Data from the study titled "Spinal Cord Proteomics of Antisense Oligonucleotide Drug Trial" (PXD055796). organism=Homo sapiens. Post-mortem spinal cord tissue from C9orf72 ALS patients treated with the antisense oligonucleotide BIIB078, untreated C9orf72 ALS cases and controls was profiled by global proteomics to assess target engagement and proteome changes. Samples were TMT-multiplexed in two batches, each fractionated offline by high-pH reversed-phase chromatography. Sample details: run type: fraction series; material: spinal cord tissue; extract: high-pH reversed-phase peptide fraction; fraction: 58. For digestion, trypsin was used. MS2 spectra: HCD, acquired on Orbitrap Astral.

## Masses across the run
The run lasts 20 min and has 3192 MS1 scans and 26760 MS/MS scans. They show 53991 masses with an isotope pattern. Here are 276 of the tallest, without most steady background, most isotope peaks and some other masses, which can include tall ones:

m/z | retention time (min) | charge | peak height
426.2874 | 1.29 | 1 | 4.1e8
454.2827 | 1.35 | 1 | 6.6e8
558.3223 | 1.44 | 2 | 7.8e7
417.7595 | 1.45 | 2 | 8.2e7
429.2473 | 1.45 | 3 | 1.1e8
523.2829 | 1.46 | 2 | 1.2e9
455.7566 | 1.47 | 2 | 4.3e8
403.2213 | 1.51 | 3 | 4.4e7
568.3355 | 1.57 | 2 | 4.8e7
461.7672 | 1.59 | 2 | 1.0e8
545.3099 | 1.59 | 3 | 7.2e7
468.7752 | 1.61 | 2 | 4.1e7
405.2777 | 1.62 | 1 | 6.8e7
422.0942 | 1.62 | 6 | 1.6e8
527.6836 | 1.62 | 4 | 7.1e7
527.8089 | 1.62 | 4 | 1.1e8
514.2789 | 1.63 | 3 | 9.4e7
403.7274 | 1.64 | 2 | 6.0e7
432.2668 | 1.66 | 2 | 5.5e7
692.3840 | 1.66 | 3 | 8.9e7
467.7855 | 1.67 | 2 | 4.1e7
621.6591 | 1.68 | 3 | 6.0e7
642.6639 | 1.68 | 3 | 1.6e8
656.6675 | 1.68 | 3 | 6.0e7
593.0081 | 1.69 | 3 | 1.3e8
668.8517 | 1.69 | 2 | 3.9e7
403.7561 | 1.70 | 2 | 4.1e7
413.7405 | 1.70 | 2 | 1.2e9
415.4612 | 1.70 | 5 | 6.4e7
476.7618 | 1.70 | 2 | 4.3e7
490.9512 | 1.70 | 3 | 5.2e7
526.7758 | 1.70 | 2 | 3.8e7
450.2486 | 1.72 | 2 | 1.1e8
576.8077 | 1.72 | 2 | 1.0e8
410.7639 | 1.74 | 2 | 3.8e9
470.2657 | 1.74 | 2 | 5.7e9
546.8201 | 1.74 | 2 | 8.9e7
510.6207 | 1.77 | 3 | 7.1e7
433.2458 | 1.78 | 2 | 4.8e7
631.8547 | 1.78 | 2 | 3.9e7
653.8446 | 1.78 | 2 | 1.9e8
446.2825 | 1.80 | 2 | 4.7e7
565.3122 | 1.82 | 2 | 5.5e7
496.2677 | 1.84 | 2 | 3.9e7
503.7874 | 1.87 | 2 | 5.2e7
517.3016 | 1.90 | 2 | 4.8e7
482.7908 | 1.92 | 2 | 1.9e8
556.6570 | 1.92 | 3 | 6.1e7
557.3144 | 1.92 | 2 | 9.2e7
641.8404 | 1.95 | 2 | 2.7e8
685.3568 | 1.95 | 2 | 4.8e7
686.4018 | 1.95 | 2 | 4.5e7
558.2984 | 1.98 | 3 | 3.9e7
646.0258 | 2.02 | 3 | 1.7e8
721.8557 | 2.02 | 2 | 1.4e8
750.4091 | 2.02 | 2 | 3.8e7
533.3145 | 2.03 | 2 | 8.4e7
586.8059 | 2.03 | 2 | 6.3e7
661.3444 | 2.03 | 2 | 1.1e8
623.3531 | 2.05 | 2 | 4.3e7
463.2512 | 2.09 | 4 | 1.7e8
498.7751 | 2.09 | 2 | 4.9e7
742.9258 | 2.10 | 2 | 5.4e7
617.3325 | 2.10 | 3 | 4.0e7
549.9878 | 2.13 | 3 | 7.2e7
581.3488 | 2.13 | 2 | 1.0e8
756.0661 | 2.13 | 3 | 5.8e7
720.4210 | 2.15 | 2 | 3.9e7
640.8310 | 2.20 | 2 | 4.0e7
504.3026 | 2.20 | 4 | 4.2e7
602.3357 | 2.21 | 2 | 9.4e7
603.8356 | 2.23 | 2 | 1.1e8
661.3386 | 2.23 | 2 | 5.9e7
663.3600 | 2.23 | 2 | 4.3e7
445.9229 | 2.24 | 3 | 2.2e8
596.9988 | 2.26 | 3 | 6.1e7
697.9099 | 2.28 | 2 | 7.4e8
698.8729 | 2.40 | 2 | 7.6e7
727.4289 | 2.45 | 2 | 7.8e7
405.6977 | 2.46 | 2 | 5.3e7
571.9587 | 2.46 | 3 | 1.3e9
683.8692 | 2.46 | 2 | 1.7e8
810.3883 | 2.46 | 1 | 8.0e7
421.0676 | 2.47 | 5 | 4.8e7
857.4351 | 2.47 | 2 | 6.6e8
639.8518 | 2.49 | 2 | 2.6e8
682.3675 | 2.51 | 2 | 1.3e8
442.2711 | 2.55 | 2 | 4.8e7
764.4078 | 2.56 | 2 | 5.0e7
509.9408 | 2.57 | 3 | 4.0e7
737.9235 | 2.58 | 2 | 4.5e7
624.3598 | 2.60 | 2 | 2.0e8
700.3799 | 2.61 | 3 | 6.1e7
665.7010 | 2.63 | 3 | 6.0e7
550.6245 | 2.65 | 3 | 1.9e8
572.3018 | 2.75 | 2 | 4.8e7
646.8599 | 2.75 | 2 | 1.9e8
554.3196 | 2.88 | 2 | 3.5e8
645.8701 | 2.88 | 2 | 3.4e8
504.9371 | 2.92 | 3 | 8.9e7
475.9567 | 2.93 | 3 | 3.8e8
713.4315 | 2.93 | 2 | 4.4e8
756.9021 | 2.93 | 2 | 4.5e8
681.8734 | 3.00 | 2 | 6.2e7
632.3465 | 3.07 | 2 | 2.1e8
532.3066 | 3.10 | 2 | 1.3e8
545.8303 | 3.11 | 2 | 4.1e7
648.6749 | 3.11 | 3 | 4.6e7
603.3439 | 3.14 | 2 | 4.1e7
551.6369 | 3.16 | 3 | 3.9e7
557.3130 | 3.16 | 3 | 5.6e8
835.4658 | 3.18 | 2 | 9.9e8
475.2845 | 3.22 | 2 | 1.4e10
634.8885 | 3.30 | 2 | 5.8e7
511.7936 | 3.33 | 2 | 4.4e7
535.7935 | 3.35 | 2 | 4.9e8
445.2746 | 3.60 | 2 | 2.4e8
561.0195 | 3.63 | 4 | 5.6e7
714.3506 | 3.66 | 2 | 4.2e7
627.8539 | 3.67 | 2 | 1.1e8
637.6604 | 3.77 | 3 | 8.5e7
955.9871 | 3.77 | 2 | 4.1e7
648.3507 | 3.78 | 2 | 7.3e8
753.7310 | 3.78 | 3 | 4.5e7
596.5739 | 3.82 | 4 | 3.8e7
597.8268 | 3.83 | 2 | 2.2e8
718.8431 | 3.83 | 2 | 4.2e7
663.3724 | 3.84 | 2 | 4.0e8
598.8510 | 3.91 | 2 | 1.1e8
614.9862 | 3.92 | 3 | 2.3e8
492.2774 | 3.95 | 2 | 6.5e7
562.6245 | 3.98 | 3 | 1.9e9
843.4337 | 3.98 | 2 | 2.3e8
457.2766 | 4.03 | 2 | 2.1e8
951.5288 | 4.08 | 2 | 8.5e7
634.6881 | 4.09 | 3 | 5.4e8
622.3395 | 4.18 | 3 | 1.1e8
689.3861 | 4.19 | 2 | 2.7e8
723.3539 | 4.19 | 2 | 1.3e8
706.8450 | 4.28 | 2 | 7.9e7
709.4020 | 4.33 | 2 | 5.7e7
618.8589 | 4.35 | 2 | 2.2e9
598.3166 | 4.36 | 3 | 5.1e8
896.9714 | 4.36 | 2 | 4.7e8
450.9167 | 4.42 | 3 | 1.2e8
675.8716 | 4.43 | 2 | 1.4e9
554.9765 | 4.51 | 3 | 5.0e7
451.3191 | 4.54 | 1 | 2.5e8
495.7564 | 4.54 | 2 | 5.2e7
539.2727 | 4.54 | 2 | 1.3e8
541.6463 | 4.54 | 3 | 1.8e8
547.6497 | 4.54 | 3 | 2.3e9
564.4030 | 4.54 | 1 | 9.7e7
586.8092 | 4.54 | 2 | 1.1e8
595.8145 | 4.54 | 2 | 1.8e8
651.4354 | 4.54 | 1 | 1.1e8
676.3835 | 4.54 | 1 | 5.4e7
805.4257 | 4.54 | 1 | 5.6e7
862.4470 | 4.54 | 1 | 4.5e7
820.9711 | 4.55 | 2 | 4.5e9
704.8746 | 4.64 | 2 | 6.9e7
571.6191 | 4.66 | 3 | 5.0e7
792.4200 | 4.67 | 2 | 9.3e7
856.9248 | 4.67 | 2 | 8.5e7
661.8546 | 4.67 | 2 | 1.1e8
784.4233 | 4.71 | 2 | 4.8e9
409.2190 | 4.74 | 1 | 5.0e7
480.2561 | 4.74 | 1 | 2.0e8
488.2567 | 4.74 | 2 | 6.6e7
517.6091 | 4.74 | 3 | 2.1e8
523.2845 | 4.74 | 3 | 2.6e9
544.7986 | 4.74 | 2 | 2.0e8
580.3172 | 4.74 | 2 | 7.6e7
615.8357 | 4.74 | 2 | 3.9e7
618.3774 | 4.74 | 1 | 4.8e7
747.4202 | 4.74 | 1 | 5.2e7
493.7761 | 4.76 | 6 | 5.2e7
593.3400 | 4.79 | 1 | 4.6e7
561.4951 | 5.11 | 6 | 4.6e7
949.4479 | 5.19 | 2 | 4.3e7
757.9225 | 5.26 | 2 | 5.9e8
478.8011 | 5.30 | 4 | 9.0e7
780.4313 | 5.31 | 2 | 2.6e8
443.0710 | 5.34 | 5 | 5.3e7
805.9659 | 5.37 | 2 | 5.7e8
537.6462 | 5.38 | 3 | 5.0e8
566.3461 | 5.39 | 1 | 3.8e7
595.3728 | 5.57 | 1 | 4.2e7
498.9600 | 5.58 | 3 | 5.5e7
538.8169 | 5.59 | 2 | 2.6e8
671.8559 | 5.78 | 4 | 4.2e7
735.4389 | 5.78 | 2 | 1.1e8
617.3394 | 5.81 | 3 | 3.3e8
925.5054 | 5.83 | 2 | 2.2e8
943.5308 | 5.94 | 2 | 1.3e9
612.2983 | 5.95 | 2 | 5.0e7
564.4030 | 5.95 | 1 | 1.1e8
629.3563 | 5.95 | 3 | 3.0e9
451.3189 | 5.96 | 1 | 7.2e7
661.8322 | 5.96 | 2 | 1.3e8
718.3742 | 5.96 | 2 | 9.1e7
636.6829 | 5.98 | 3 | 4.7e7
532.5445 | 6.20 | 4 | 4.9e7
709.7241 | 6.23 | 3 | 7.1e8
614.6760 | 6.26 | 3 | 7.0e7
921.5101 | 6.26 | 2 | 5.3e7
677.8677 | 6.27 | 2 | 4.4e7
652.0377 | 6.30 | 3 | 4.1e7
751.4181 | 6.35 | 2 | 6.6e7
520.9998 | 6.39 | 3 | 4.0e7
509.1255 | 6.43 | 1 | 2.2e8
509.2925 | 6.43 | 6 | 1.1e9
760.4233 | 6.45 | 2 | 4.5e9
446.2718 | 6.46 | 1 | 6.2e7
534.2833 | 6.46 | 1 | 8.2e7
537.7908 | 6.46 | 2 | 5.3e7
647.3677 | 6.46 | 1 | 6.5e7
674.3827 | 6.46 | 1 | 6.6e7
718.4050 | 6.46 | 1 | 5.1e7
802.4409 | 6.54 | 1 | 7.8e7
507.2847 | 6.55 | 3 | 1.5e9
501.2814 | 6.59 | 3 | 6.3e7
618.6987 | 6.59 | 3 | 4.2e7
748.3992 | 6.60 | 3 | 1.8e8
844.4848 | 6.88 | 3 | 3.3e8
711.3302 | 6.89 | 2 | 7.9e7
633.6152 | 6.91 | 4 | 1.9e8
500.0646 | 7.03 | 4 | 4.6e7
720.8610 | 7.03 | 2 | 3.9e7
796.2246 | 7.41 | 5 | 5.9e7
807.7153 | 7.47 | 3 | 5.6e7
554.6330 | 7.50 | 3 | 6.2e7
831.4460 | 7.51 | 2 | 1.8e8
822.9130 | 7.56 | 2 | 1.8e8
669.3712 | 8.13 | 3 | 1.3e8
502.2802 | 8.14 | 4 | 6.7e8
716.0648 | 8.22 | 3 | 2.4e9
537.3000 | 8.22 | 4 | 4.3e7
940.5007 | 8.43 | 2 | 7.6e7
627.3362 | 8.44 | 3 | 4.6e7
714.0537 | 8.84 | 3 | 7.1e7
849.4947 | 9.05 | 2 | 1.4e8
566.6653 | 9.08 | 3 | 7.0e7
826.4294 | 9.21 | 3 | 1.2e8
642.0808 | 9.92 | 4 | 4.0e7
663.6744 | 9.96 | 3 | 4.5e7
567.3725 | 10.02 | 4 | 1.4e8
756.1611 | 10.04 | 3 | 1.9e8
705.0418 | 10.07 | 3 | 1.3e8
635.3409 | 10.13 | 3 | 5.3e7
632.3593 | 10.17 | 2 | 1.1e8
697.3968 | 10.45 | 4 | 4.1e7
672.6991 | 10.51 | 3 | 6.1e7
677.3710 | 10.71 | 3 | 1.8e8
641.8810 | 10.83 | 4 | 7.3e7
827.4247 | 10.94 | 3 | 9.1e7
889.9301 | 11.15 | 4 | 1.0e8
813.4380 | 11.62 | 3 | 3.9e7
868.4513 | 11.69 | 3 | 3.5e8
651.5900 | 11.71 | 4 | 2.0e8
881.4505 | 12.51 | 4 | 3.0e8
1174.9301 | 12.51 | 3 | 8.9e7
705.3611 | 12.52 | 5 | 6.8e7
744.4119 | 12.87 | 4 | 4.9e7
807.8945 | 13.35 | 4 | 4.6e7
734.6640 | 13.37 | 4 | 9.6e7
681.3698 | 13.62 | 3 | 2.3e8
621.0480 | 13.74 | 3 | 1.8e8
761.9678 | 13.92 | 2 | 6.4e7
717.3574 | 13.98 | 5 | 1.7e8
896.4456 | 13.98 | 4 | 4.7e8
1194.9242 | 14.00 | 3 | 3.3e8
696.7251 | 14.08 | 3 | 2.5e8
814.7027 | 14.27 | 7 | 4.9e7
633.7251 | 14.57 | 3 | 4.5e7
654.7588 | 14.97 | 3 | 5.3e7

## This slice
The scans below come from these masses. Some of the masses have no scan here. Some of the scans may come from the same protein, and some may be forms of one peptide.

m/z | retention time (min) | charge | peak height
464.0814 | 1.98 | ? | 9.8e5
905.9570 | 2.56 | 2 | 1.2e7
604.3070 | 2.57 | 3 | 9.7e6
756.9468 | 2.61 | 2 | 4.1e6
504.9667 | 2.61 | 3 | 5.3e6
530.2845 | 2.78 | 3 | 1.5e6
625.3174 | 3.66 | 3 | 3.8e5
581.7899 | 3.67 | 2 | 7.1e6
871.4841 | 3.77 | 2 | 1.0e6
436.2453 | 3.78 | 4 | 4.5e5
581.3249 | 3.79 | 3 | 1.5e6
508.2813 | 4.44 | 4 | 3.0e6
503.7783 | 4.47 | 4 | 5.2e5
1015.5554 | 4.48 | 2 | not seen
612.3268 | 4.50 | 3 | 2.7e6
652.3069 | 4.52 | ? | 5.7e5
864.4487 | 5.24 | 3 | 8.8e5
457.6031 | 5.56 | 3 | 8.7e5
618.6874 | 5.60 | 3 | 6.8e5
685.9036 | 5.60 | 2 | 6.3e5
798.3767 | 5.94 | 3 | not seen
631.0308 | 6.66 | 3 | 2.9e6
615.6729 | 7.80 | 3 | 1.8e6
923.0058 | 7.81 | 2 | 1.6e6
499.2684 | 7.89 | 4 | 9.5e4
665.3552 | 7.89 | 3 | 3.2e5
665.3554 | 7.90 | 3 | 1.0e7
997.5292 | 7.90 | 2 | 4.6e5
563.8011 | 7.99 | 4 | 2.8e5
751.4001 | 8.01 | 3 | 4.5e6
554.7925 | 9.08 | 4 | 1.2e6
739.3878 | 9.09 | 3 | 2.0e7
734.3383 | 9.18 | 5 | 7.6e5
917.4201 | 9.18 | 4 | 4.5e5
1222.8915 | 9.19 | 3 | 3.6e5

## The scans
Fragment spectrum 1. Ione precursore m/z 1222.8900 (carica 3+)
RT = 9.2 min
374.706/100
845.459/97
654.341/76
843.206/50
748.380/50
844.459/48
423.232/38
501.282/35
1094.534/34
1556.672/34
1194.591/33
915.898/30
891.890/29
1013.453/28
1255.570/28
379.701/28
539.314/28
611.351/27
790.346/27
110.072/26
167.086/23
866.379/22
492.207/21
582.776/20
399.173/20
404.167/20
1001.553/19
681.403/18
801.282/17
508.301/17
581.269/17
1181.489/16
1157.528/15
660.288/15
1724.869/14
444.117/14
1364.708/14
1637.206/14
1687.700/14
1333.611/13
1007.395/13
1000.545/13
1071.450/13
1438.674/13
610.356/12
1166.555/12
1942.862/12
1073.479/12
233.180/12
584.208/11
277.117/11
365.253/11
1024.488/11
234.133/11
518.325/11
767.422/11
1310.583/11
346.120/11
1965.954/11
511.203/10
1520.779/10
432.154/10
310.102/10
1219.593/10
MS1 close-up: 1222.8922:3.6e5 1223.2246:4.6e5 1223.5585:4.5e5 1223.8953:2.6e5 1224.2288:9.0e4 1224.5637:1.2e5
Likeliest peptide: (tmtpro)-AQDEFEC(cam)ANGEC(cam)INFSLTC(cam)DGVPHC(cam)K(tmtpro), probability 90%
From: Prolow-density lipoprotein receptor-related protein 1 (LRP1, Q07954)
Fragment assignments: 110.07 H immonium, 346.12 C(cam)AN internal, 374.71 y3 2+, 423.23 y4 2+, 432.15 C(cam)DGV internal, 501.28 y6 2+, 611.35 y2, 748.38 b4, 845.46 y4, 1001.55 y6, 1024.49 b6, 1255.57 b8, 1637.21 y25-H2O 2+, 1724.87 y12, 1942.86 b14

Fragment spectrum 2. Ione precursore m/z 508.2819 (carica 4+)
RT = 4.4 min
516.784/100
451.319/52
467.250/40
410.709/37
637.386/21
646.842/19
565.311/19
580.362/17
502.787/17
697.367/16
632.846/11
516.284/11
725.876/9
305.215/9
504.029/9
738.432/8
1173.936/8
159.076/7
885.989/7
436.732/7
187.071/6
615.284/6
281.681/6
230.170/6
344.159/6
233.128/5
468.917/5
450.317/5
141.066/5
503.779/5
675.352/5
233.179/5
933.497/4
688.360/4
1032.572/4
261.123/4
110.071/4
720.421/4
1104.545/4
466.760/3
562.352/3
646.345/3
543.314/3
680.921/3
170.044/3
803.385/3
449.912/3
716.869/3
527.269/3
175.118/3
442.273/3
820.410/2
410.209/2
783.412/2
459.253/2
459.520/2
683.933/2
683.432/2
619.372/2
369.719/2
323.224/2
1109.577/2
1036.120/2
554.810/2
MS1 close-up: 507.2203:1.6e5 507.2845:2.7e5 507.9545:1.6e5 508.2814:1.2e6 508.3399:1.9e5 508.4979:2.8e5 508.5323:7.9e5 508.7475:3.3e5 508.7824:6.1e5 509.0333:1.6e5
Likeliest peptide: (tmtpro)-DREDLVPYTGEK(tmtpro), probability 99%
From: Tropomodulin-1 (TMOD1, P28289)
Fragment assignments: 141.07 TG-H2O internal, 159.08 TG internal, 187.07 GE internal, 233.13 PY-CO internal, 261.12 PY internal, 281.68 y2-H2O 2+, 305.22 tag ion, 369.72 y4 2+, 410.71 b4 2+, 451.32 y1, 467.25 b5 2+, 503.78 precursor-H2O 4+, 504.03 precursor-NH3 4+, 516.78 b6 2+, 562.35 y2-H2O, 565.31 b7 2+, 580.36 y2, 619.37 y3-H2O, 637.39 y3, 646.84 b8 2+, 688.36 b3-NH3, 697.37 b9 2+, 716.87 b10-H2O 2+, 720.42 y4-H2O, 725.88 b10 2+, 738.43 y4, 803.39 b4-NH3, 820.41 b4, 933.50 b5, 1032.57 b6

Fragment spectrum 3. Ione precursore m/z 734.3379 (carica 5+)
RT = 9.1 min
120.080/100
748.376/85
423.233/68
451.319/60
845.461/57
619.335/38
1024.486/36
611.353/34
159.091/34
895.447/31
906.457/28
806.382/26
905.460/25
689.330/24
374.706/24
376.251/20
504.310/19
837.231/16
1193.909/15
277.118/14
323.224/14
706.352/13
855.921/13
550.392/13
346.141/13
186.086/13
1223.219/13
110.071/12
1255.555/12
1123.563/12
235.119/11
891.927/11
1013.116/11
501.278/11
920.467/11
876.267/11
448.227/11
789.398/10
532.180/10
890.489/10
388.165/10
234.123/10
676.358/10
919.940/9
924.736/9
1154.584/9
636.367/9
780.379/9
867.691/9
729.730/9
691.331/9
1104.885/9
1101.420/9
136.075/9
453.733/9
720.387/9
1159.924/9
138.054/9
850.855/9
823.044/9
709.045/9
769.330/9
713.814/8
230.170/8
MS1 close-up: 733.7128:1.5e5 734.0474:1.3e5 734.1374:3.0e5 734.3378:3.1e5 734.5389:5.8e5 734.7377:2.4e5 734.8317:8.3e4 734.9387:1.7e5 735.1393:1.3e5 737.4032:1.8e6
Likeliest peptide: (tmtpro)-AQDEFEC(cam)ANGEC(cam)INFSLTC(cam)DGVPHC(cam)K(tmtpro) as its M+1 isotope, probability 98%
From: Prolow-density lipoprotein receptor-related protein 1 (LRP1, Q07954)
Fragment assignments: 110.07 H immonium, 120.08 F immonium, 186.09 AN internal, 235.12 PH internal, 277.12 EF internal, 374.71 y3 2+, 376.25 b1, 388.17 C(cam)IN internal, 423.23 y4 2+, 451.32 y1, 501.28 y6 2+, 504.31 b2, 611.35 y2, 619.34 b3, 689.33 y9 2+, 720.39 a4, 748.38 b4, 780.38 y11-H2O 2+, 845.46 y4, 895.45 b5, 919.94 y13 2+, 924.74 y21 3+, 1024.49 b6, 1255.56 b8

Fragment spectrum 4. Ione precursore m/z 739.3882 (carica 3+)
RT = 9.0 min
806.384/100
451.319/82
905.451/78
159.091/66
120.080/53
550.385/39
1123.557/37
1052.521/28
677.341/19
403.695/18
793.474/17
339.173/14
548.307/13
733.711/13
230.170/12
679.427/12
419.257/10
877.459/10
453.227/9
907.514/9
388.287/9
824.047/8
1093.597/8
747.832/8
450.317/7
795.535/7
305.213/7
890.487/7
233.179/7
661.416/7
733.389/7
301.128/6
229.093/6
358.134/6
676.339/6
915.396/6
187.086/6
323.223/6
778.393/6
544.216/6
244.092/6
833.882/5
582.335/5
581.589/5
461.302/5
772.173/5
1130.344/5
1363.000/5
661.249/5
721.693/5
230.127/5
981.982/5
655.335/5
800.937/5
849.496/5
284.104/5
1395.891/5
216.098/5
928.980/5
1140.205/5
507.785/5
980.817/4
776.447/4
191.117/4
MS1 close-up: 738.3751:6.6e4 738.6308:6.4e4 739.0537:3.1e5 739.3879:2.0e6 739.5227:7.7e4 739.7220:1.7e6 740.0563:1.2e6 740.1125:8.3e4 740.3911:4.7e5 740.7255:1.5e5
Likeliest peptide: (tmtpro)-NEEEVFAWNNEVK(tmtpro), probability 99%
From: Alpha-aminoadipic semialdehyde dehydrogenase (ALDH7A1, P49419)
Fragment assignments: 120.08 F immonium, 159.09 W immonium, 216.10 NE-CO internal, 229.09 NN internal, 244.09 NE internal, 301.13 WN internal, 305.21 tag ion, 358.13 NNE internal, 419.26 b1, 451.32 y1, 544.22 WNNE internal, 550.39 y2, 661.42 y3-H2O, 677.34 b3, 679.43 y3, 733.39 precursor-H2O 3+, 733.71 precursor-NH3 3+, 776.45 y4-NH3, 778.39 a4, 793.47 y4, 806.38 b4, 877.46 a5, 890.49 y5-NH3, 905.45 b5, 907.51 y5, 1052.52 b6, 1093.60 y6, 1123.56 b7

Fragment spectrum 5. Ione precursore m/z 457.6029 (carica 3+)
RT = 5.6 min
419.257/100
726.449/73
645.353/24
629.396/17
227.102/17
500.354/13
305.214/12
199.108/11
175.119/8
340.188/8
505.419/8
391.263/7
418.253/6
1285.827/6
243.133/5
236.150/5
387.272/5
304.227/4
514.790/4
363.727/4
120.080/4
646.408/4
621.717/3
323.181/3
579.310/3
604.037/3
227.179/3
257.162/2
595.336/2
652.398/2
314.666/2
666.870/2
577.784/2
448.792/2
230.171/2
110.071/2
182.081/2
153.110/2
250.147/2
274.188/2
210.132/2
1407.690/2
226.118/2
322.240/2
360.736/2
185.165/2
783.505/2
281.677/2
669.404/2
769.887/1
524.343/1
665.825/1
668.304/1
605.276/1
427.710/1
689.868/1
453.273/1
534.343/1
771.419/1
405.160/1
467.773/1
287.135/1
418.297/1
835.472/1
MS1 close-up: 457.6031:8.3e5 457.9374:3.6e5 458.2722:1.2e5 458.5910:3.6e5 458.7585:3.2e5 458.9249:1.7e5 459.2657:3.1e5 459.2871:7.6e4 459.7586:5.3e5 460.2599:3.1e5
Likeliest peptide: (tmtpro)-NPEPELLVR, probability 99%
From: Neutral alpha-glucosidase AB (GANAB, Q14697)
Fragment assignments: 175.12 y1, 199.11 PE-CO internal, 227.10 PE internal, 243.13 EL internal, 257.16 y2-NH3, 274.19 y2, 305.21 tag ion, 340.19 PEL internal, 363.73 y6 2+, 387.27 y3, 391.26 a1, 419.26 b1, 453.27 PELL internal, 467.77 y8-H2O 2+, 500.35 y4, 629.40 y5, 645.35 b3, 726.45 y6

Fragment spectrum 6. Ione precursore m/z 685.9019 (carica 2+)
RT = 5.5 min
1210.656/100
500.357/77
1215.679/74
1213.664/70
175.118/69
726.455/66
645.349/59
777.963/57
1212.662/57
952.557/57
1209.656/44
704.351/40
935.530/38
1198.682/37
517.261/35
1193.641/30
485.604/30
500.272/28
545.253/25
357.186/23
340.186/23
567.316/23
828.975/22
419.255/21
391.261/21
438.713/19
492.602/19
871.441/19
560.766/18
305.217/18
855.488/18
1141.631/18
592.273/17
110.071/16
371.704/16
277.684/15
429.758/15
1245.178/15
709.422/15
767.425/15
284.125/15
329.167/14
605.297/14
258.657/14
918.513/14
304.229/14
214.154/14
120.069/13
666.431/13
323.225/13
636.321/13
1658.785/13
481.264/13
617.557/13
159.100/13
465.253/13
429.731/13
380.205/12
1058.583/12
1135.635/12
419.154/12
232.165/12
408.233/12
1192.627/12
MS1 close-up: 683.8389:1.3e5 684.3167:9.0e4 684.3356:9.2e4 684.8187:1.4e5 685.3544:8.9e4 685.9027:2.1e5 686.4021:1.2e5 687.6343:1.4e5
Same neutral mass as scan 5, at another charge and at about the same time. The peaks in common include scan 5's b1, b3, y1, y4 and y6.
Likeliest peptide: (tmtpro)-NPEPELLVR, probability 99%
From: Neutral alpha-glucosidase AB (GANAB, Q14697)
Fragment assignments: 175.12 y1, 340.19 PEL internal, 391.26 a1, 419.26 b1, 500.36 y4, 645.35 b3, 709.42 y6-NH3, 726.46 y6, 855.49 y7, 871.44 b5, 935.53 y8-NH3, 952.56 y8

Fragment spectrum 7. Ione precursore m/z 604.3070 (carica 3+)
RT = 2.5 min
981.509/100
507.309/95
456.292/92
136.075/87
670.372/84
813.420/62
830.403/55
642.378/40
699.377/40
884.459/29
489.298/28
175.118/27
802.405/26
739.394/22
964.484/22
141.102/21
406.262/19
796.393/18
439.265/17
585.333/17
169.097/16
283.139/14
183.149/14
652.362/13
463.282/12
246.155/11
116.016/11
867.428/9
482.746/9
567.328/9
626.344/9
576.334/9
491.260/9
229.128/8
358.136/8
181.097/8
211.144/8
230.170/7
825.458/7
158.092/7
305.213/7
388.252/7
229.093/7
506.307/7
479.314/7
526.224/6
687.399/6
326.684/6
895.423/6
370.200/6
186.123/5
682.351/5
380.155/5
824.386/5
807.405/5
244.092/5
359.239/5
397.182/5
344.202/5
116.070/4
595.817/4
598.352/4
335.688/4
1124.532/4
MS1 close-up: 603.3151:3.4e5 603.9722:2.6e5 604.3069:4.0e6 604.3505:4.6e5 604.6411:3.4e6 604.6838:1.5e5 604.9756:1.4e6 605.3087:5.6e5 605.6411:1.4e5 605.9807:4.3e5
Likeliest peptide: (tmtpro)-TTYC(cam)PANNEPIAR, probability 99%
From: Alpha-aminoadipic semialdehyde dehydrogenase (ALDH7A1, P49419)
Fragment assignments: 136.08 Y immonium, 141.10 PA-CO internal, 158.09 y1-NH3, 169.10 PA internal, 175.12 y1, 183.15 PI-CO internal, 211.14 PI internal, 229.09 NN internal, 229.13 y2-NH3, 244.09 NE internal, 246.16 y2, 283.14 PAN internal, 305.21 tag ion, 358.14 NNE internal, 359.24 y3, 397.18 PANN internal, 406.26 b1, 439.27 y4-NH3, 456.29 y4, 479.31 a2, 482.75 y9-NH3 2+, 489.30 b2-H2O, 491.26 y9 2+, 507.31 b2, 526.22 PANNE internal, 567.33 y5-H2O, 585.33 y5, 642.38 a3, 652.36 b3-H2O, 670.37 b3, 682.35 y6-NH3, 699.38 y6, 796.39 y7-NH3, 802.41 a4, 813.42 y7, 830.40 b4, 867.43 y8-NH3, 884.46 y8, 964.48 y9-NH3, 981.51 y9

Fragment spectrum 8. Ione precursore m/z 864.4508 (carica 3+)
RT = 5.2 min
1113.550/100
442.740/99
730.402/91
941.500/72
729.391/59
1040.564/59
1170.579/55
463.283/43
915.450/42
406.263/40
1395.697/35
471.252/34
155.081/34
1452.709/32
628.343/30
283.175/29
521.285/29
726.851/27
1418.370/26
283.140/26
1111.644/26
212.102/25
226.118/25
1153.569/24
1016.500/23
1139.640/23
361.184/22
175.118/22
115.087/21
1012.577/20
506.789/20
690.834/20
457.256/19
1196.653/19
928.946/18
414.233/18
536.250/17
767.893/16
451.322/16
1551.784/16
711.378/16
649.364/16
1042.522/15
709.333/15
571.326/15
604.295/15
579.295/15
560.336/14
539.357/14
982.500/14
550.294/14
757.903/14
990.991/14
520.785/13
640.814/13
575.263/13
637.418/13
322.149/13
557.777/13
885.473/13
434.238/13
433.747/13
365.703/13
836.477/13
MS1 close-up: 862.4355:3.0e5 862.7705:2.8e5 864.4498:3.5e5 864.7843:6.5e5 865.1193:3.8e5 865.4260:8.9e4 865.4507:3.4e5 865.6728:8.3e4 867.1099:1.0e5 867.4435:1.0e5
Likeliest peptide: (tmtpro)-TGPP(ox)GPGGVVGPQGPTGETGPIGER, probability 75%
From: Collagen alpha-1(XI) chain (COL11A1, P12107), if the peptide is right
Fragment assignments: 155.08 GP internal, 175.12 y1, 212.10 GPG internal, 226.12 PQ internal, 283.14 GPQ internal, 361.18 y3, 406.26 b1, 463.28 b2, 560.34 b3, 571.33 y5, 628.34 y6, 640.81 y13-H2O 2+, 711.38 y7-H2O, 726.85 y15 2+, 729.39 y7, 730.40 b5, 767.89 y16-NH3 2+, 915.45 y9, 941.50 b8, 1012.58 a9, 1016.50 y10, 1040.56 b9, 1111.64 a10, 1113.55 y11, 1139.64 b10, 1153.57 y12-NH3, 1170.58 y12, 1196.65 b11, 1395.70 y14, 1452.71 y15, 1551.78 y16

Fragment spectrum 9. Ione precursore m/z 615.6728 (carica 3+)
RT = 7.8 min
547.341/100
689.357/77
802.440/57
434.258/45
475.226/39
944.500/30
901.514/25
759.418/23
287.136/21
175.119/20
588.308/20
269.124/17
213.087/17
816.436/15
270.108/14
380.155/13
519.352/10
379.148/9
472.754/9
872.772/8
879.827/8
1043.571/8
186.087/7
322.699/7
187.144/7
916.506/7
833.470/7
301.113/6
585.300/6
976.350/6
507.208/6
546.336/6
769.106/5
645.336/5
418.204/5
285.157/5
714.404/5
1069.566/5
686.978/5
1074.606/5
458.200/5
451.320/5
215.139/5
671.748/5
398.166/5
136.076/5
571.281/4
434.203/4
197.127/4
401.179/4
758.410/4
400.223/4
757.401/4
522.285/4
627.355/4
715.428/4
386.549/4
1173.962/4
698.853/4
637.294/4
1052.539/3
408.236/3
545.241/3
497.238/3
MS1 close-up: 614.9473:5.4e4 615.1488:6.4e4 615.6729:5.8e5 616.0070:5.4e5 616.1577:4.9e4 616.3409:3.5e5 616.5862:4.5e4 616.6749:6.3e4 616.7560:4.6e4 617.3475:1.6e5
Likeliest peptide: (tmtpro)-ELPDGQVITIGNER, probability 99%
From: Actin, cytoplasmic 2 (ACTG1, P63261) (or a close relative)
Fragment assignments: 175.12 y1, 186.09 GQ internal, 187.14 IT-CO internal, 197.13 IT-H2O internal, 213.09 PD internal, 215.14 IT internal, 270.11 PDG internal, 285.16 GQV internal, 287.14 y2-NH3, 301.11 DGQ internal, 398.17 PDGQ internal, 401.18 y3-NH3, 418.20 y3, 434.26 b1, 458.20 y4-NH3, 475.23 y4, 497.24 PDGQV internal, 519.35 a2, 547.34 b2, 571.28 y5-NH3, 588.31 y5, 689.36 y6, 759.42 b4, 802.44 y7, 816.44 b5, 901.51 y8, 916.51 a6, 944.50 b6, 1043.57 b7, 1069.57 y10-NH3

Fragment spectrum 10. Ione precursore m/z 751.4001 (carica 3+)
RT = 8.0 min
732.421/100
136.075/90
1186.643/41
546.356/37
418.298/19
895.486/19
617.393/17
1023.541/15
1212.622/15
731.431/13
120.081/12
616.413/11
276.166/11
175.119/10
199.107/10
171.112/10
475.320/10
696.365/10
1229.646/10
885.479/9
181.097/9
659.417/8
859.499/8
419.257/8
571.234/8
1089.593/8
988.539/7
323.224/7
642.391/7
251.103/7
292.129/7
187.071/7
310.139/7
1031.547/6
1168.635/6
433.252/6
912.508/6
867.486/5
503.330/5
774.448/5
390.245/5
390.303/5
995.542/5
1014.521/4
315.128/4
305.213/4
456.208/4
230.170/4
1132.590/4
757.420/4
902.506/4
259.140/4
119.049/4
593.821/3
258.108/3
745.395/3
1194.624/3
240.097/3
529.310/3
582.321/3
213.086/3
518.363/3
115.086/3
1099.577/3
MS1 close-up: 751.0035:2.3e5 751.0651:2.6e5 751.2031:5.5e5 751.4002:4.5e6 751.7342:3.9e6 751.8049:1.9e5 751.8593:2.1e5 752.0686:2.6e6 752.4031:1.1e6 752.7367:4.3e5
Likeliest peptide: (tmtpro)-IGAADYQPTEQDILR(cit)TR, probability 90%
From: Guanine nucleotide-binding protein G(o) subunit alpha (GNAO1, P09471)
Fragment assignments: 136.08 Y immonium, 171.11 PT-CO internal, 175.12 y1, 181.10 PT-H2O internal, 187.07 AD internal, 199.11 PT internal, 240.10 EQ-H2O internal, 258.11 EQ internal, 259.14 y2-NH3, 276.17 y2, 292.13 YQ internal, 305.21 tag ion, 315.13 GAAD internal, 390.30 a1, 418.30 b1, 433.25 y3, 456.21 QPTE internal, 475.32 b2, 518.36 a3, 529.31 y4-NH3, 546.36 b3, 571.23 PTEQD internal, 617.39 b4, 642.39 y5-NH3, 659.42 y5, 732.42 b5, 745.40 precursor-H2O 3+, 757.42 y6-NH3, 774.45 y6, 867.49 a6, 885.48 y7-NH3, 895.49 b6, 902.51 y7, 995.54 a7, 1014.52 y8-NH3, 1023.54 b7, 1031.55 y8, 1132.59 y9, 1212.62 y10-NH3, 1229.65 y10

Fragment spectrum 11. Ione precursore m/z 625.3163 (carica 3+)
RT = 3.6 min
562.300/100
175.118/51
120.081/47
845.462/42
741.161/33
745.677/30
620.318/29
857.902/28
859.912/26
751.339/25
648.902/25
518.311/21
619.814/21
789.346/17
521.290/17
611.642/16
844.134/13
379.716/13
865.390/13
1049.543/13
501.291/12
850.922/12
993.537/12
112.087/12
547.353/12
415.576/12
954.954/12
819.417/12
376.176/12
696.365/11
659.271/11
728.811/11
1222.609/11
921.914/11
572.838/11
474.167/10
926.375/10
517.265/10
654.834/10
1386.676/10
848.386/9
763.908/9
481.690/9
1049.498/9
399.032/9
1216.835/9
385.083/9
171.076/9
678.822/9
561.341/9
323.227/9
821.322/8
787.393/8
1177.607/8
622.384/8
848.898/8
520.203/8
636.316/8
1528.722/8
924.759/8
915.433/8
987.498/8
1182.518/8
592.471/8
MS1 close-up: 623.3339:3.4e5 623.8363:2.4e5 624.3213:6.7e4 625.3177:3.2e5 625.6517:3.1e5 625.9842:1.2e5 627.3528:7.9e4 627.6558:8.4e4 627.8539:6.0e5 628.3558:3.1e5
Likeliest peptide: (tmtpro)-SEDDGGFSTRPFVR, probability 90%
From: Ubiquitin carboxyl-terminal hydrolase 31 (USP31, Q70CQ4)
Fragment assignments: 112.09 R-NH3 immonium, 120.08 F immonium, 175.12 y1, 379.72 y6-NH3 2+, 501.29 y4-NH3, 518.31 y4, 521.29 b2, 562.30 y10 2+, 619.81 y11 2+, 620.32 y11 2+ M+1, 636.32 b3, 678.82 b10 2+, 751.34 b4, 845.46 y7-NH3, 865.39 b6, 1049.54 y9-NH3, 1182.52 b9-H2O

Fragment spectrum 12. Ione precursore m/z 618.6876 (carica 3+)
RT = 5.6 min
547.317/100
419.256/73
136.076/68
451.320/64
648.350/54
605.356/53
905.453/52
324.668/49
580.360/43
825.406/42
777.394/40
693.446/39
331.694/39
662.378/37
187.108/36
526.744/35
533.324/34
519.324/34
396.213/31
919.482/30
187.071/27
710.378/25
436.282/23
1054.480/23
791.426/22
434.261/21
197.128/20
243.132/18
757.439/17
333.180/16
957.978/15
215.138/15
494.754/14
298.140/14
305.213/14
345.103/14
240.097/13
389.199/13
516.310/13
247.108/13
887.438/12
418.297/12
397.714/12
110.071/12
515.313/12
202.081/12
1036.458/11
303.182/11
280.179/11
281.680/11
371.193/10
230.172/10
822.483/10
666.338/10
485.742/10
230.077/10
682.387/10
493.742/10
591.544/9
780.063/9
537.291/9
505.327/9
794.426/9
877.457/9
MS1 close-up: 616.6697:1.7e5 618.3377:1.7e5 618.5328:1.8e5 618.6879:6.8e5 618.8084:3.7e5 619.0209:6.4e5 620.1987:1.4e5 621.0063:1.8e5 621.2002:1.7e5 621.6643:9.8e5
Likeliest peptide: (tmtpro)-AASAGEQLELEK(tmtpro), probability 99%
From: Serologically defined colon cancer antigen 8 (SDCCAG8, Q86SQ7)
Fragment assignments: 281.68 y2-H2O 2+, 305.21 tag ion, 371.19 EQL internal, 451.32 y1, 516.31 b3-H2O, 580.36 y2, 605.36 b4, 662.38 b5, 693.45 y3, 791.43 b6, 822.48 y4, 919.48 b7

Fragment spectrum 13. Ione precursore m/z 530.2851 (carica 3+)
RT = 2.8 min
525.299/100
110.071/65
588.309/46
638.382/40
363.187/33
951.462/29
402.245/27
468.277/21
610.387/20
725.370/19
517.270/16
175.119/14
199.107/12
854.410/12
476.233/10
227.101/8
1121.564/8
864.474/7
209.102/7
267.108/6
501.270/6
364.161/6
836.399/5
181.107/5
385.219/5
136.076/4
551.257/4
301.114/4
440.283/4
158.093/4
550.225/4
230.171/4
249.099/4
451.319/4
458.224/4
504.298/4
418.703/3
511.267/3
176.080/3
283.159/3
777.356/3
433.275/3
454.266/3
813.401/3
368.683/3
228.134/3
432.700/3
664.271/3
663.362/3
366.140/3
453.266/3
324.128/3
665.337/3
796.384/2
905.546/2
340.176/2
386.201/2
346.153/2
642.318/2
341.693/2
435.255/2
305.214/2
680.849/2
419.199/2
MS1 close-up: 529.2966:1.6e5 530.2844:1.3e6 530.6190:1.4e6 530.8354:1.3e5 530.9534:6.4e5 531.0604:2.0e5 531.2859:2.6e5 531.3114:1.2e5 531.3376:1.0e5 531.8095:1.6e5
Likeliest peptide: (tmtpro)-YGIPEHADNLR, probability 99%
From: Neutral alpha-glucosidase AB (GANAB, Q14697)
Fragment assignments: 110.07 H immonium, 136.08 Y immonium, 158.09 y1-NH3, 175.12 y1, 181.11 HA-CO internal, 199.11 PE-CO internal, 209.10 HA internal, 227.10 PE internal, 228.13 NL internal, 249.10 EH-H2O internal, 267.11 EH internal, 301.11 ADN internal, 305.21 tag ion, 324.13 HAD internal, 346.15 PEH-H2O internal, 363.19 y6 2+, 364.16 PEH internal, 385.22 y3-NH3, 402.25 y3, 418.70 y7-H2O 2+, 419.20 y7-NH3 2+, 440.28 a1, 468.28 b1, 476.23 y8 2+, 501.27 b6 2+, 517.27 y4, 525.30 b2, 550.23 PEHAD internal, 588.31 y5, 610.39 a3, 638.38 b3, 642.32 b9-H2O 2+, 664.27 PEHADN internal, 725.37 y6, 836.40 y7-H2O, 854.41 y7, 864.47 b5, 951.46 y8, 1121.56 y10

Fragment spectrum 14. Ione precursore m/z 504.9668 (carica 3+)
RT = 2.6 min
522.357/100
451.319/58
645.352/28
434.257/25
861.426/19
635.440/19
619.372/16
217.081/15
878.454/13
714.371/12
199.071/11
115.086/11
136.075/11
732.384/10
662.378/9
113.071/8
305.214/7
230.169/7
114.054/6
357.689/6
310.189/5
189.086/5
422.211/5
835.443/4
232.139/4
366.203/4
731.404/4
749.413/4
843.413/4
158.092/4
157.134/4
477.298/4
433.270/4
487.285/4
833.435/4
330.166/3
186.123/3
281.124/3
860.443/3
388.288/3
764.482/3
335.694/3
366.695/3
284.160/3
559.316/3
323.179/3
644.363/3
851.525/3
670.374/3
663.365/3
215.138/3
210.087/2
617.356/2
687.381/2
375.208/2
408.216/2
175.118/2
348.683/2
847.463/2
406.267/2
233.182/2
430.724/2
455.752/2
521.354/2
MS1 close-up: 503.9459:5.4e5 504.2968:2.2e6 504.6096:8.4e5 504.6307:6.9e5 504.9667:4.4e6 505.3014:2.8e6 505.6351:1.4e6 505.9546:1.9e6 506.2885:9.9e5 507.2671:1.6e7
Likeliest peptide: (tmtpro)-EAR(cit)SELAK(tmtpro), probability 90%
From: Microtubule-associated protein 1A (MAP1A, P78559)
Fragment assignments: 189.09 SE-CO internal, 199.07 SE-H2O internal, 217.08 SE internal, 305.21 tag ion, 323.18 b3-NH3 2+, 330.17 SEL internal, 366.20 b4-H2O 2+, 366.70 b4-NH3 2+, 375.21 b4 2+, 430.72 b5-H2O 2+, 434.26 b1, 451.32 y1, 477.30 a2, 487.29 b2-H2O, 522.36 y2, 635.44 y3, 644.36 b3-H2O, 645.35 b3-NH3, 662.38 b3, 731.40 b4-H2O, 732.38 b4-NH3, 749.41 b4, 764.48 y4, 860.44 b5-H2O, 861.43 b5-NH3, 878.45 b5

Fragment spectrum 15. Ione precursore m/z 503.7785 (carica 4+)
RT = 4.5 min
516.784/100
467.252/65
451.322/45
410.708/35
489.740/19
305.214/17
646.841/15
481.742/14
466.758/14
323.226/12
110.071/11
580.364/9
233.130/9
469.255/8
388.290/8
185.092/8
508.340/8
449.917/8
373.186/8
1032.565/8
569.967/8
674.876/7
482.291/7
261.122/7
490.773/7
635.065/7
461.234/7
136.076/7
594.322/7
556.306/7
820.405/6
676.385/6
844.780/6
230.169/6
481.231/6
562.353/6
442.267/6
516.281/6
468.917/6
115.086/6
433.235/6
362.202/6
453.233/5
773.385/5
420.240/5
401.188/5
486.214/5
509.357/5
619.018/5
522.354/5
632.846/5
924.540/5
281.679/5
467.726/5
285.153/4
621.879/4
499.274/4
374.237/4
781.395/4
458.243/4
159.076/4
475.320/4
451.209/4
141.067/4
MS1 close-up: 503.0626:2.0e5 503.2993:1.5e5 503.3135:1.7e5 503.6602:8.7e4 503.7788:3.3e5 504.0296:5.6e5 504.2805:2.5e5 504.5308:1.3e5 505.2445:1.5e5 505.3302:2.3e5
Relative to scan 2, the neutral mass is about 18.01 Da lighter. Recurring here: that scan's b4, b4 2+, b5 2+, b6, b6 2+, b8 2+, y1 and y2.
Likeliest peptide: (tmtpro)-DREDLVPYT(-h2o)GEK(tmtpro), probability 75%; else (tmtpro)-DREDLVPYTGE(-h2o)K(tmtpro), probability 10%
From: Tropomodulin-1 (TMOD1, P28289)
Fragment assignments for the leading candidate: 136.08 Y immonium, 141.07 T(-h2o)G internal, 233.13 PY-CO internal, 261.12 PY internal, 281.68 y2-H2O 2+, 305.21 tag ion, 410.71 b4 2+, 420.24 b1, 433.24 y5-H2O 2+, 451.32 y1, 458.24 b5-H2O 2+, 467.25 b5 2+, 490.77 y6 2+, 499.27 precursor-H2O 4+, 516.78 b6 2+, 556.31 b7-H2O 2+, 562.35 y2-H2O, 580.36 y2, 646.84 b8 2+, 781.40 b11 2+, 820.41 b4, 1032.57 b6

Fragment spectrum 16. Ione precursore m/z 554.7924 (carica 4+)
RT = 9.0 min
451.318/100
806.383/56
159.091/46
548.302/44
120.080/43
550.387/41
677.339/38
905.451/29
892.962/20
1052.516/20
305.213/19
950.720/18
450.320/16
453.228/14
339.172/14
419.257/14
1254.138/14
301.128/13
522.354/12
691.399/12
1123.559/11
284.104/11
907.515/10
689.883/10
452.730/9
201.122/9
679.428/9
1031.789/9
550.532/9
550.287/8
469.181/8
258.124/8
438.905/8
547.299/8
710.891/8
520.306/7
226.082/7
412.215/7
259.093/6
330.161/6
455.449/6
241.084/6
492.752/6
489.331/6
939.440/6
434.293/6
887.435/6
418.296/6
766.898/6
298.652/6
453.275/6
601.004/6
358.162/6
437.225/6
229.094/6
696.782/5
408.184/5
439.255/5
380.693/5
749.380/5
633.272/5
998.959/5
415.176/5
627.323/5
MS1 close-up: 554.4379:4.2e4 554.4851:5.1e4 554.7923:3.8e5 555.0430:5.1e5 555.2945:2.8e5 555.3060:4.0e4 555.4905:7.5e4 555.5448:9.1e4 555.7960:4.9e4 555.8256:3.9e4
Same neutral mass as scan 4, at another charge and at about the same time. The peaks in common include that scan's b4, b5, b6, b7, y1, y2, y3 and y5.
Likeliest peptide: (tmtpro)-NEEEVFAWNNEVK(tmtpro), probability 99%
From: Alpha-aminoadipic semialdehyde dehydrogenase (ALDH7A1, P49419)
Fragment assignments: 120.08 F immonium, 159.09 W immonium, 229.09 NN internal, 258.12 AW internal, 259.09 EE internal, 301.13 WN internal, 305.21 tag ion, 358.16 EEV internal, 419.26 b1, 434.29 y1-NH3, 451.32 y1, 520.31 a2, 547.30 y6 2+, 548.30 b2, 550.29 precursor-H2O 4+, 550.39 y2, 550.53 precursor-NH3 4+, 677.34 b3, 679.43 y3, 806.38 b4, 887.44 b5-H2O, 905.45 b5, 907.52 y5, 1052.52 b6, 1123.56 b7

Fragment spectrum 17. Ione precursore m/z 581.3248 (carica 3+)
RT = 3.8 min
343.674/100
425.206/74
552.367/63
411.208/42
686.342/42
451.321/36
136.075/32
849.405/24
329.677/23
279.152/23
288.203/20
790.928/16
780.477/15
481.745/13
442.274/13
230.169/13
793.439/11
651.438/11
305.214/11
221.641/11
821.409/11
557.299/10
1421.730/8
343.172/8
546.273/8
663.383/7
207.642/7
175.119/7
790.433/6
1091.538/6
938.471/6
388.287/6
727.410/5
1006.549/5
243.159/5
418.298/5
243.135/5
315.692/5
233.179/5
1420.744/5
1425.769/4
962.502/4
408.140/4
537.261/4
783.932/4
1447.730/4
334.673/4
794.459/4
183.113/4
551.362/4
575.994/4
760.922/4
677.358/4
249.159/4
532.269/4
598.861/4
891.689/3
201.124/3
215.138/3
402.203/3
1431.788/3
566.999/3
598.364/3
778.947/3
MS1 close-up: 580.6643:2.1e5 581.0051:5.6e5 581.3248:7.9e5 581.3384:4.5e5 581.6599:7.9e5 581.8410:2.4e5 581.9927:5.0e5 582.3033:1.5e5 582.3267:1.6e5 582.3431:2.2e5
Likeliest peptide: (tmtpro)-HDEYLEVTK(tmtpro), probability 99%
From: Microtubule-associated protein 1A (MAP1A, P78559)
Fragment assignments: 136.08 Y immonium, 183.11 VT-H2O internal, 201.12 VT internal, 215.14 LE-CO internal, 221.64 b1 2+, 243.14 LE internal, 279.15 b2 2+, 305.21 tag ion, 334.67 b3-H2O 2+, 343.67 b3 2+, 408.14 DEY internal, 425.21 b4 2+, 442.27 b1, 451.32 y1, 481.75 b5 2+, 537.26 b6-H2O 2+, 546.27 b6 2+, 552.37 y2, 557.30 b2, 651.44 y3, 686.34 b3, 780.48 y4, 821.41 a4, 849.41 b4, 962.50 b5, 1091.54 b6

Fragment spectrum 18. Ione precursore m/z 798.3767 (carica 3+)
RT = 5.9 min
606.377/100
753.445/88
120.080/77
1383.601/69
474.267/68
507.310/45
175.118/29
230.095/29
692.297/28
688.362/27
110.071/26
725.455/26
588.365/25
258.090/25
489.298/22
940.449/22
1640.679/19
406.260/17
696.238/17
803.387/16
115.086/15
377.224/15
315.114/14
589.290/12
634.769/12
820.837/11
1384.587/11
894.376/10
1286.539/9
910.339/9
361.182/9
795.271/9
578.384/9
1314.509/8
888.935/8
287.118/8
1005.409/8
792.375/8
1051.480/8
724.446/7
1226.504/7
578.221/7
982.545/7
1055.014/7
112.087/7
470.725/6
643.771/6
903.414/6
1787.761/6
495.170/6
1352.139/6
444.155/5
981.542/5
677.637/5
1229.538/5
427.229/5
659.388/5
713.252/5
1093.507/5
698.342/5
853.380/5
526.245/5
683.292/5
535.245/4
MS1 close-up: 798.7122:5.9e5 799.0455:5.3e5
Likeliest peptide: (tmtpro)-TTVFPC(cam)PGC(cam)EHDVDLGER, probability 99%
From: E3 ubiquitin-protein ligase TRIM36 (TRIM36, Q9NQ86)
Fragment assignments: 110.07 H immonium, 112.09 R-NH3 immonium, 120.08 F immonium, 175.12 y1, 230.10 PC(cam)-CO internal, 258.09 PC(cam) internal, 361.18 y3, 406.26 b1, 444.16 PGC(cam)E internal, 470.73 y8 2+, 474.27 y4, 489.30 b2-H2O, 507.31 b2, 526.25 y9-H2O 2+, 535.25 y9 2+, 578.38 a3, 588.37 b3-H2O, 589.29 y5, 606.38 b3, 634.77 y11-H2O 2+, 643.77 y11 2+, 683.29 y12-H2O 2+, 688.36 y6, 692.30 y12 2+, 696.24 PGC(cam)EHD internal, 725.46 a4, 753.45 b4, 792.38 precursor-H2O 3+, 803.39 y7, 820.84 y14 2+, 853.38 b12 2+, 894.38 y15 2+, 940.45 y8, 1051.48 y9-H2O, 1229.54 y10, 1286.54 y11, 1383.60 y12, 1640.68 y14, 1787.76 y15

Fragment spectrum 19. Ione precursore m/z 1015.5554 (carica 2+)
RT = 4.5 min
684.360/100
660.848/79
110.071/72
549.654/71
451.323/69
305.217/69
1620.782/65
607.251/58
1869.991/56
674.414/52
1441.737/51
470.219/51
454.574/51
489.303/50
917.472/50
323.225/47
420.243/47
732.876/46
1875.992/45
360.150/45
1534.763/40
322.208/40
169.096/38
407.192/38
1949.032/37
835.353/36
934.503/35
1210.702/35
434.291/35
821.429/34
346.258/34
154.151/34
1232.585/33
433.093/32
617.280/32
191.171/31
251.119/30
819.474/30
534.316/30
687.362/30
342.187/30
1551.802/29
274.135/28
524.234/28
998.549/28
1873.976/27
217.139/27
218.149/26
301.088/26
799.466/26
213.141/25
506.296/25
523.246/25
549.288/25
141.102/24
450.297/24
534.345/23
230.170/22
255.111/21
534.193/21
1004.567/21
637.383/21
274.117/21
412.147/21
Likeliest peptide: (tmtpro)-DREDLVPYTGEK(tmtpro), probability 90%
From: Tropomodulin-1 (TMOD1, P28289)
Fragment assignments: 305.22 tag ion, 420.24 b1, 434.29 y1-NH3, 451.32 y1, 637.38 y3, 998.55 y6, 1210.70 y8

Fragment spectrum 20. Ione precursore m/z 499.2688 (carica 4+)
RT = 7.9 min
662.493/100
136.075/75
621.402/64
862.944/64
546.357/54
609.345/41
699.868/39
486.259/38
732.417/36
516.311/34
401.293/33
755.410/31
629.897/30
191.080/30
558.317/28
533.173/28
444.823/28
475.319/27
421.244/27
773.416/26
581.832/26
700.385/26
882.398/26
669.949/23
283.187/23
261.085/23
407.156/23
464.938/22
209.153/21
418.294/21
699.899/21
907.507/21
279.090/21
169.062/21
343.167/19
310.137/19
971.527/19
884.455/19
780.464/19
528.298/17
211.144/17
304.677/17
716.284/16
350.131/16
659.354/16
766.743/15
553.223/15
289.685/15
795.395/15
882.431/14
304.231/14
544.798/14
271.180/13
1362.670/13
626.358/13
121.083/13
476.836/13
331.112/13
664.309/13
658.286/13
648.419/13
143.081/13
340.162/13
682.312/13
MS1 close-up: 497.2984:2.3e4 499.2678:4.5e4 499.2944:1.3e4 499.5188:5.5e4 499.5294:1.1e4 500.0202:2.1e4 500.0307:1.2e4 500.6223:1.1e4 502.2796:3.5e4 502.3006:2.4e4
Compared with scan 10, the neutral mass is about 258.13 Da lighter. The peaks in common include scan 10's b1, b2, b3 and b5. Moved by the same mass: scan 10's y5 to 401.29 (y3 here), y6 to 516.31 (y4 here), y8 to 773.42 (y6 here), y10 to 971.53 (y8 here).
Likeliest peptide: (tmtpro)-IGAADYQPTEQDILR, probability 99%
From: Guanine nucleotide-binding protein G(o) subunit alpha (GNAO1, P09471)
Fragment assignments: 136.08 Y immonium, 271.18 y2-NH3, 350.13 ADY internal, 401.29 y3, 407.16 DYQ internal, 418.29 b1, 475.32 b2, 486.26 y8 2+, 516.31 y4, 546.36 b3, 626.36 y5-H2O, 732.42 b5, 755.41 y6-H2O, 773.42 y6, 971.53 y8

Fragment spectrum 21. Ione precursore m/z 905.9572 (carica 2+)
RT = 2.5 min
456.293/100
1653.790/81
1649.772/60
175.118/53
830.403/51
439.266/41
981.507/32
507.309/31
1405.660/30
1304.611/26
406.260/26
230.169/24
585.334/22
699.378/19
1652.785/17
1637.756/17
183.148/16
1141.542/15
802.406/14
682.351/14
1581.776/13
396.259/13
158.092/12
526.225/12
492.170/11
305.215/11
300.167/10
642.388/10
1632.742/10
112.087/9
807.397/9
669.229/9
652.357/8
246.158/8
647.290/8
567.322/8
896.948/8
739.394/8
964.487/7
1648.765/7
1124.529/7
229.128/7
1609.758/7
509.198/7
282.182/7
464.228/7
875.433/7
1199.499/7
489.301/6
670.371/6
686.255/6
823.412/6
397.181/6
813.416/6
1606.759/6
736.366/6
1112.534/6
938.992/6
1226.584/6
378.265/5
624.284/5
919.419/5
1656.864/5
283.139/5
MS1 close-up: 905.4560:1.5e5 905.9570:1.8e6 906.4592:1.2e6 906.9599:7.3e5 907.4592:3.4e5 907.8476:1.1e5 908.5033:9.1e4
The same neutral mass as scan 7, in a different charge state and at about the same time. Shared peaks include scan 7's b4, y1, y2, y4, y5, y6, y7 and y9.
Likeliest peptide: (tmtpro)-TTYC(cam)PANNEPIAR, probability 99%
From: Alpha-aminoadipic semialdehyde dehydrogenase (ALDH7A1, P49419)
Fragment assignments: 112.09 R-NH3 immonium, 158.09 y1-NH3, 175.12 y1, 229.13 y2-NH3, 246.16 y2, 282.18 PIA internal, 283.14 PAN internal, 305.22 tag ion, 378.27 a1, 397.18 PANN internal, 406.26 b1, 439.27 y4-NH3, 456.29 y4, 489.30 b2-H2O, 507.31 b2, 526.23 PANNE internal, 567.32 y5-H2O, 585.33 y5, 642.39 a3, 652.36 b3-H2O, 670.37 b3, 682.35 y6-NH3, 699.38 y6, 802.41 a4, 813.42 y7, 830.40 b4, 896.95 precursor-H2O 2+, 964.49 y9-NH3, 981.51 y9, 1112.53 b7, 1124.53 y10-NH3, 1141.54 y10, 1226.58 b8, 1304.61 y11, 1405.66 y12

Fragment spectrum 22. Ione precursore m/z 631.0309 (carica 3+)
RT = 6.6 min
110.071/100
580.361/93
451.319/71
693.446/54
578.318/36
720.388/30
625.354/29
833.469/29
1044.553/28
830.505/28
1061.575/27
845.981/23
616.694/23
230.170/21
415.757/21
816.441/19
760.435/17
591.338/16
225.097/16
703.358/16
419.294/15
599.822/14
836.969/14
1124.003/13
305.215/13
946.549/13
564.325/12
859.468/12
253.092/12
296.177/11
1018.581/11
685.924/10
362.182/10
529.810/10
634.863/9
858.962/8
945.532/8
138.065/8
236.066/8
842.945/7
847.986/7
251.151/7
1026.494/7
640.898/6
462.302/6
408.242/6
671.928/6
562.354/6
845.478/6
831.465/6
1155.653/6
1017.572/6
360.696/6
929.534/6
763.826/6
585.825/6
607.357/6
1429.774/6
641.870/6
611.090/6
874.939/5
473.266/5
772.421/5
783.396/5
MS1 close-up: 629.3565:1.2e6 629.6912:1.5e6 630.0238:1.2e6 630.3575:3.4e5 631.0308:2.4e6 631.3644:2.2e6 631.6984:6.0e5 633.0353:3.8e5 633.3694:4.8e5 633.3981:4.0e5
Likeliest peptide: (tmtpro)-R(cit)EELLDHLEK(tmtpro), probability 90%
From: Tropomodulin-1 (TMOD1, P28289)
Fragment assignments: 110.07 H immonium, 225.10 DH-CO internal, 251.15 HL internal, 253.09 DH internal, 296.18 b2 2+, 305.22 tag ion, 360.70 b3 2+, 415.76 y4 2+, 451.32 y1, 462.30 b1, 473.27 y5 2+, 529.81 y6 2+, 562.35 y2-H2O, 580.36 y2, 591.34 b2, 599.82 b7 2+, 625.35 precursor-NH3 3+, 641.87 y8-H2O 2+, 693.45 y3, 703.36 b3-NH3, 720.39 b3, 816.44 b4-NH3, 830.51 y4, 833.47 b4, 929.53 b5-NH3, 945.53 y5, 946.55 b5, 1044.55 b6-NH3, 1061.58 b6, 1429.77 y9

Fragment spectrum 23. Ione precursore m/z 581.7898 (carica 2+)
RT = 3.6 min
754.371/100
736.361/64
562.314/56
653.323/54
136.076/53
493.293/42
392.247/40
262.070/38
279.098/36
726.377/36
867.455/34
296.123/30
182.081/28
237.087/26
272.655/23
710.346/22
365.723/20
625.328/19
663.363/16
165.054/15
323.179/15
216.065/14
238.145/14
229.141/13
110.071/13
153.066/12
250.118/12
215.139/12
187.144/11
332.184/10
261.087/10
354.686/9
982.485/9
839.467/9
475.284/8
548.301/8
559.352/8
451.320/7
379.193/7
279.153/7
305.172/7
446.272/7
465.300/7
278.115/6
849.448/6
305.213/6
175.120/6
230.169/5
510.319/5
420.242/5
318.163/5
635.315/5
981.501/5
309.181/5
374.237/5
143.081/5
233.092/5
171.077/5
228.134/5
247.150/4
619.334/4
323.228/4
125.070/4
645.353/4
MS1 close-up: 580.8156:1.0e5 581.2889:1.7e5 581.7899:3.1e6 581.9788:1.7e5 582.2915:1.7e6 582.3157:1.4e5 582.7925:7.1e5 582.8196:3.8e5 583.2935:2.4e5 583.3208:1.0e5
Likeliest peptide: (tmtpro)-STC(cam)TINY, probability 99%
From: Alpha-aminoadipic semialdehyde dehydrogenase (ALDH7A1, P49419)
Fragment assignments: 136.08 Y immonium, 182.08 y1, 187.14 TI-CO internal, 215.14 TI internal, 228.13 IN internal, 278.12 y2-H2O, 279.10 y2-NH3, 296.12 y2, 305.21 tag ion, 392.25 b1, 465.30 a2, 475.28 b2-H2O, 493.29 b2, 625.33 a3, 635.32 b3-H2O, 653.32 b3, 726.38 a4, 736.36 b4-H2O, 754.37 b4, 849.45 b5-H2O, 867.46 b5, 981.50 b6

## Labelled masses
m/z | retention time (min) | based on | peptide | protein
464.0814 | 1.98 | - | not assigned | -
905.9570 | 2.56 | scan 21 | (tmtpro)-TTYC(cam)PANNEPIAR | ALDH7A1
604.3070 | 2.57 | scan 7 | (tmtpro)-TTYC(cam)PANNEPIAR | ALDH7A1
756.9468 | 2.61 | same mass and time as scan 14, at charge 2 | (tmtpro)-EAR(cit)SELAK(tmtpro) | MAP1A
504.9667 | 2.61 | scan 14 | (tmtpro)-EAR(cit)SELAK(tmtpro) | MAP1A
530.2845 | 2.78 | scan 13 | (tmtpro)-YGIPEHADNLR | GANAB
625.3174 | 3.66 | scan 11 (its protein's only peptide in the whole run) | (tmtpro)-SEDDGGFSTRPFVR | USP31 (rests on one peptide)
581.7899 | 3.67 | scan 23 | (tmtpro)-STC(cam)TINY | ALDH7A1
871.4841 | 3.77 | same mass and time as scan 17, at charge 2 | (tmtpro)-HDEYLEVTK(tmtpro) | MAP1A
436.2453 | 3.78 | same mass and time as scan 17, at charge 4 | (tmtpro)-HDEYLEVTK(tmtpro) | MAP1A
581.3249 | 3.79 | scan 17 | (tmtpro)-HDEYLEVTK(tmtpro) | MAP1A
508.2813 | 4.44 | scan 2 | (tmtpro)-DREDLVPYTGEK(tmtpro) | TMOD1
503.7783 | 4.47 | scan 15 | (tmtpro)-DREDLVPYT(-h2o)GEK(tmtpro) (site uncertain) | TMOD1
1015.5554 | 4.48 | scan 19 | (tmtpro)-DREDLVPYTGEK(tmtpro) | TMOD1
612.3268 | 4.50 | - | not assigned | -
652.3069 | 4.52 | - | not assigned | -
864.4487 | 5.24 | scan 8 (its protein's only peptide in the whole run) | (tmtpro)-TGPP(ox)GPGGVVGPQGPTGETGPIGER (uncertain) | COL11A1, if the peptide is right (rests on one peptide)
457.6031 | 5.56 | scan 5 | (tmtpro)-NPEPELLVR | GANAB
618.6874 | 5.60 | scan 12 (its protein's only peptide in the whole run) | (tmtpro)-AASAGEQLELEK(tmtpro) | SDCCAG8 (rests on one peptide)
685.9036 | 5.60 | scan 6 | (tmtpro)-NPEPELLVR | GANAB
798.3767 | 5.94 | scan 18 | (tmtpro)-TTVFPC(cam)PGC(cam)EHDVDLGER | TRIM36
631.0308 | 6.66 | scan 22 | (tmtpro)-R(cit)EELLDHLEK(tmtpro) | TMOD1
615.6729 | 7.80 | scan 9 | (tmtpro)-ELPDGQVITIGNER | ACTG1 (or a close relative)
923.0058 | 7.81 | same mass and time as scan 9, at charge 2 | (tmtpro)-ELPDGQVITIGNER | ACTG1 (or a close relative)
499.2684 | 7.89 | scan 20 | (tmtpro)-IGAADYQPTEQDILR | GNAO1
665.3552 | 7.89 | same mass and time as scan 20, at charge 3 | (tmtpro)-IGAADYQPTEQDILR | GNAO1
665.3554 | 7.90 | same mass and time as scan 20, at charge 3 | (tmtpro)-IGAADYQPTEQDILR | GNAO1
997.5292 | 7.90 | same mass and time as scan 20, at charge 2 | (tmtpro)-IGAADYQPTEQDILR | GNAO1
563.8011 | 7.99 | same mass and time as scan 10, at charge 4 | (tmtpro)-IGAADYQPTEQDILR(cit)TR | GNAO1
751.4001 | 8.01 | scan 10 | (tmtpro)-IGAADYQPTEQDILR(cit)TR | GNAO1
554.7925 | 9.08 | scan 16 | (tmtpro)-NEEEVFAWNNEVK(tmtpro) | ALDH7A1
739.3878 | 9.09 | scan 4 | (tmtpro)-NEEEVFAWNNEVK(tmtpro) | ALDH7A1
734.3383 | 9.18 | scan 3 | (tmtpro)-AQDEFEC(cam)ANGEC(cam)INFSLTC(cam)DGVPHC(cam)K(tmtpro) as its M+1 isotope | LRP1
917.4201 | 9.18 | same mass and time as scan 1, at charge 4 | (tmtpro)-AQDEFEC(cam)ANGEC(cam)INFSLTC(cam)DGVPHC(cam)K(tmtpro) | LRP1
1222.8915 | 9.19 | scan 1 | (tmtpro)-AQDEFEC(cam)ANGEC(cam)INFSLTC(cam)DGVPHC(cam)K(tmtpro) | LRP1

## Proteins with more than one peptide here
- Scans 2, 15, 19 and 22: 2 peptides of Tropomodulin-1 (TMOD1, P28289). These scans cover residues 64-73 and 80-91 of its 359 residues.
- Scans 4, 7, 16, 21 and 23: 3 peptides of Alpha-aminoadipic semialdehyde dehydrogenase (ALDH7A1, P49419). These scans cover residues 67-79, 440-452 and 520-526 of its 539 residues.
- Scans 5, 6 and 13: 2 peptides of Neutral alpha-glucosidase AB (GANAB, Q14697). These scans cover residues 257-267 and 654-662 of its 944 residues.
- Scans 10 and 20: 2 peptides of Guanine nucleotide-binding protein G(o) subunit alpha (GNAO1, P09471). These scans cover residues 163-179 of its 354 residues.
- Scans 14 and 17: 2 peptides of Microtubule-associated protein 1A (MAP1A, P78559). These scans cover residues 347-354 and 2214-2222 of its 2803 residues.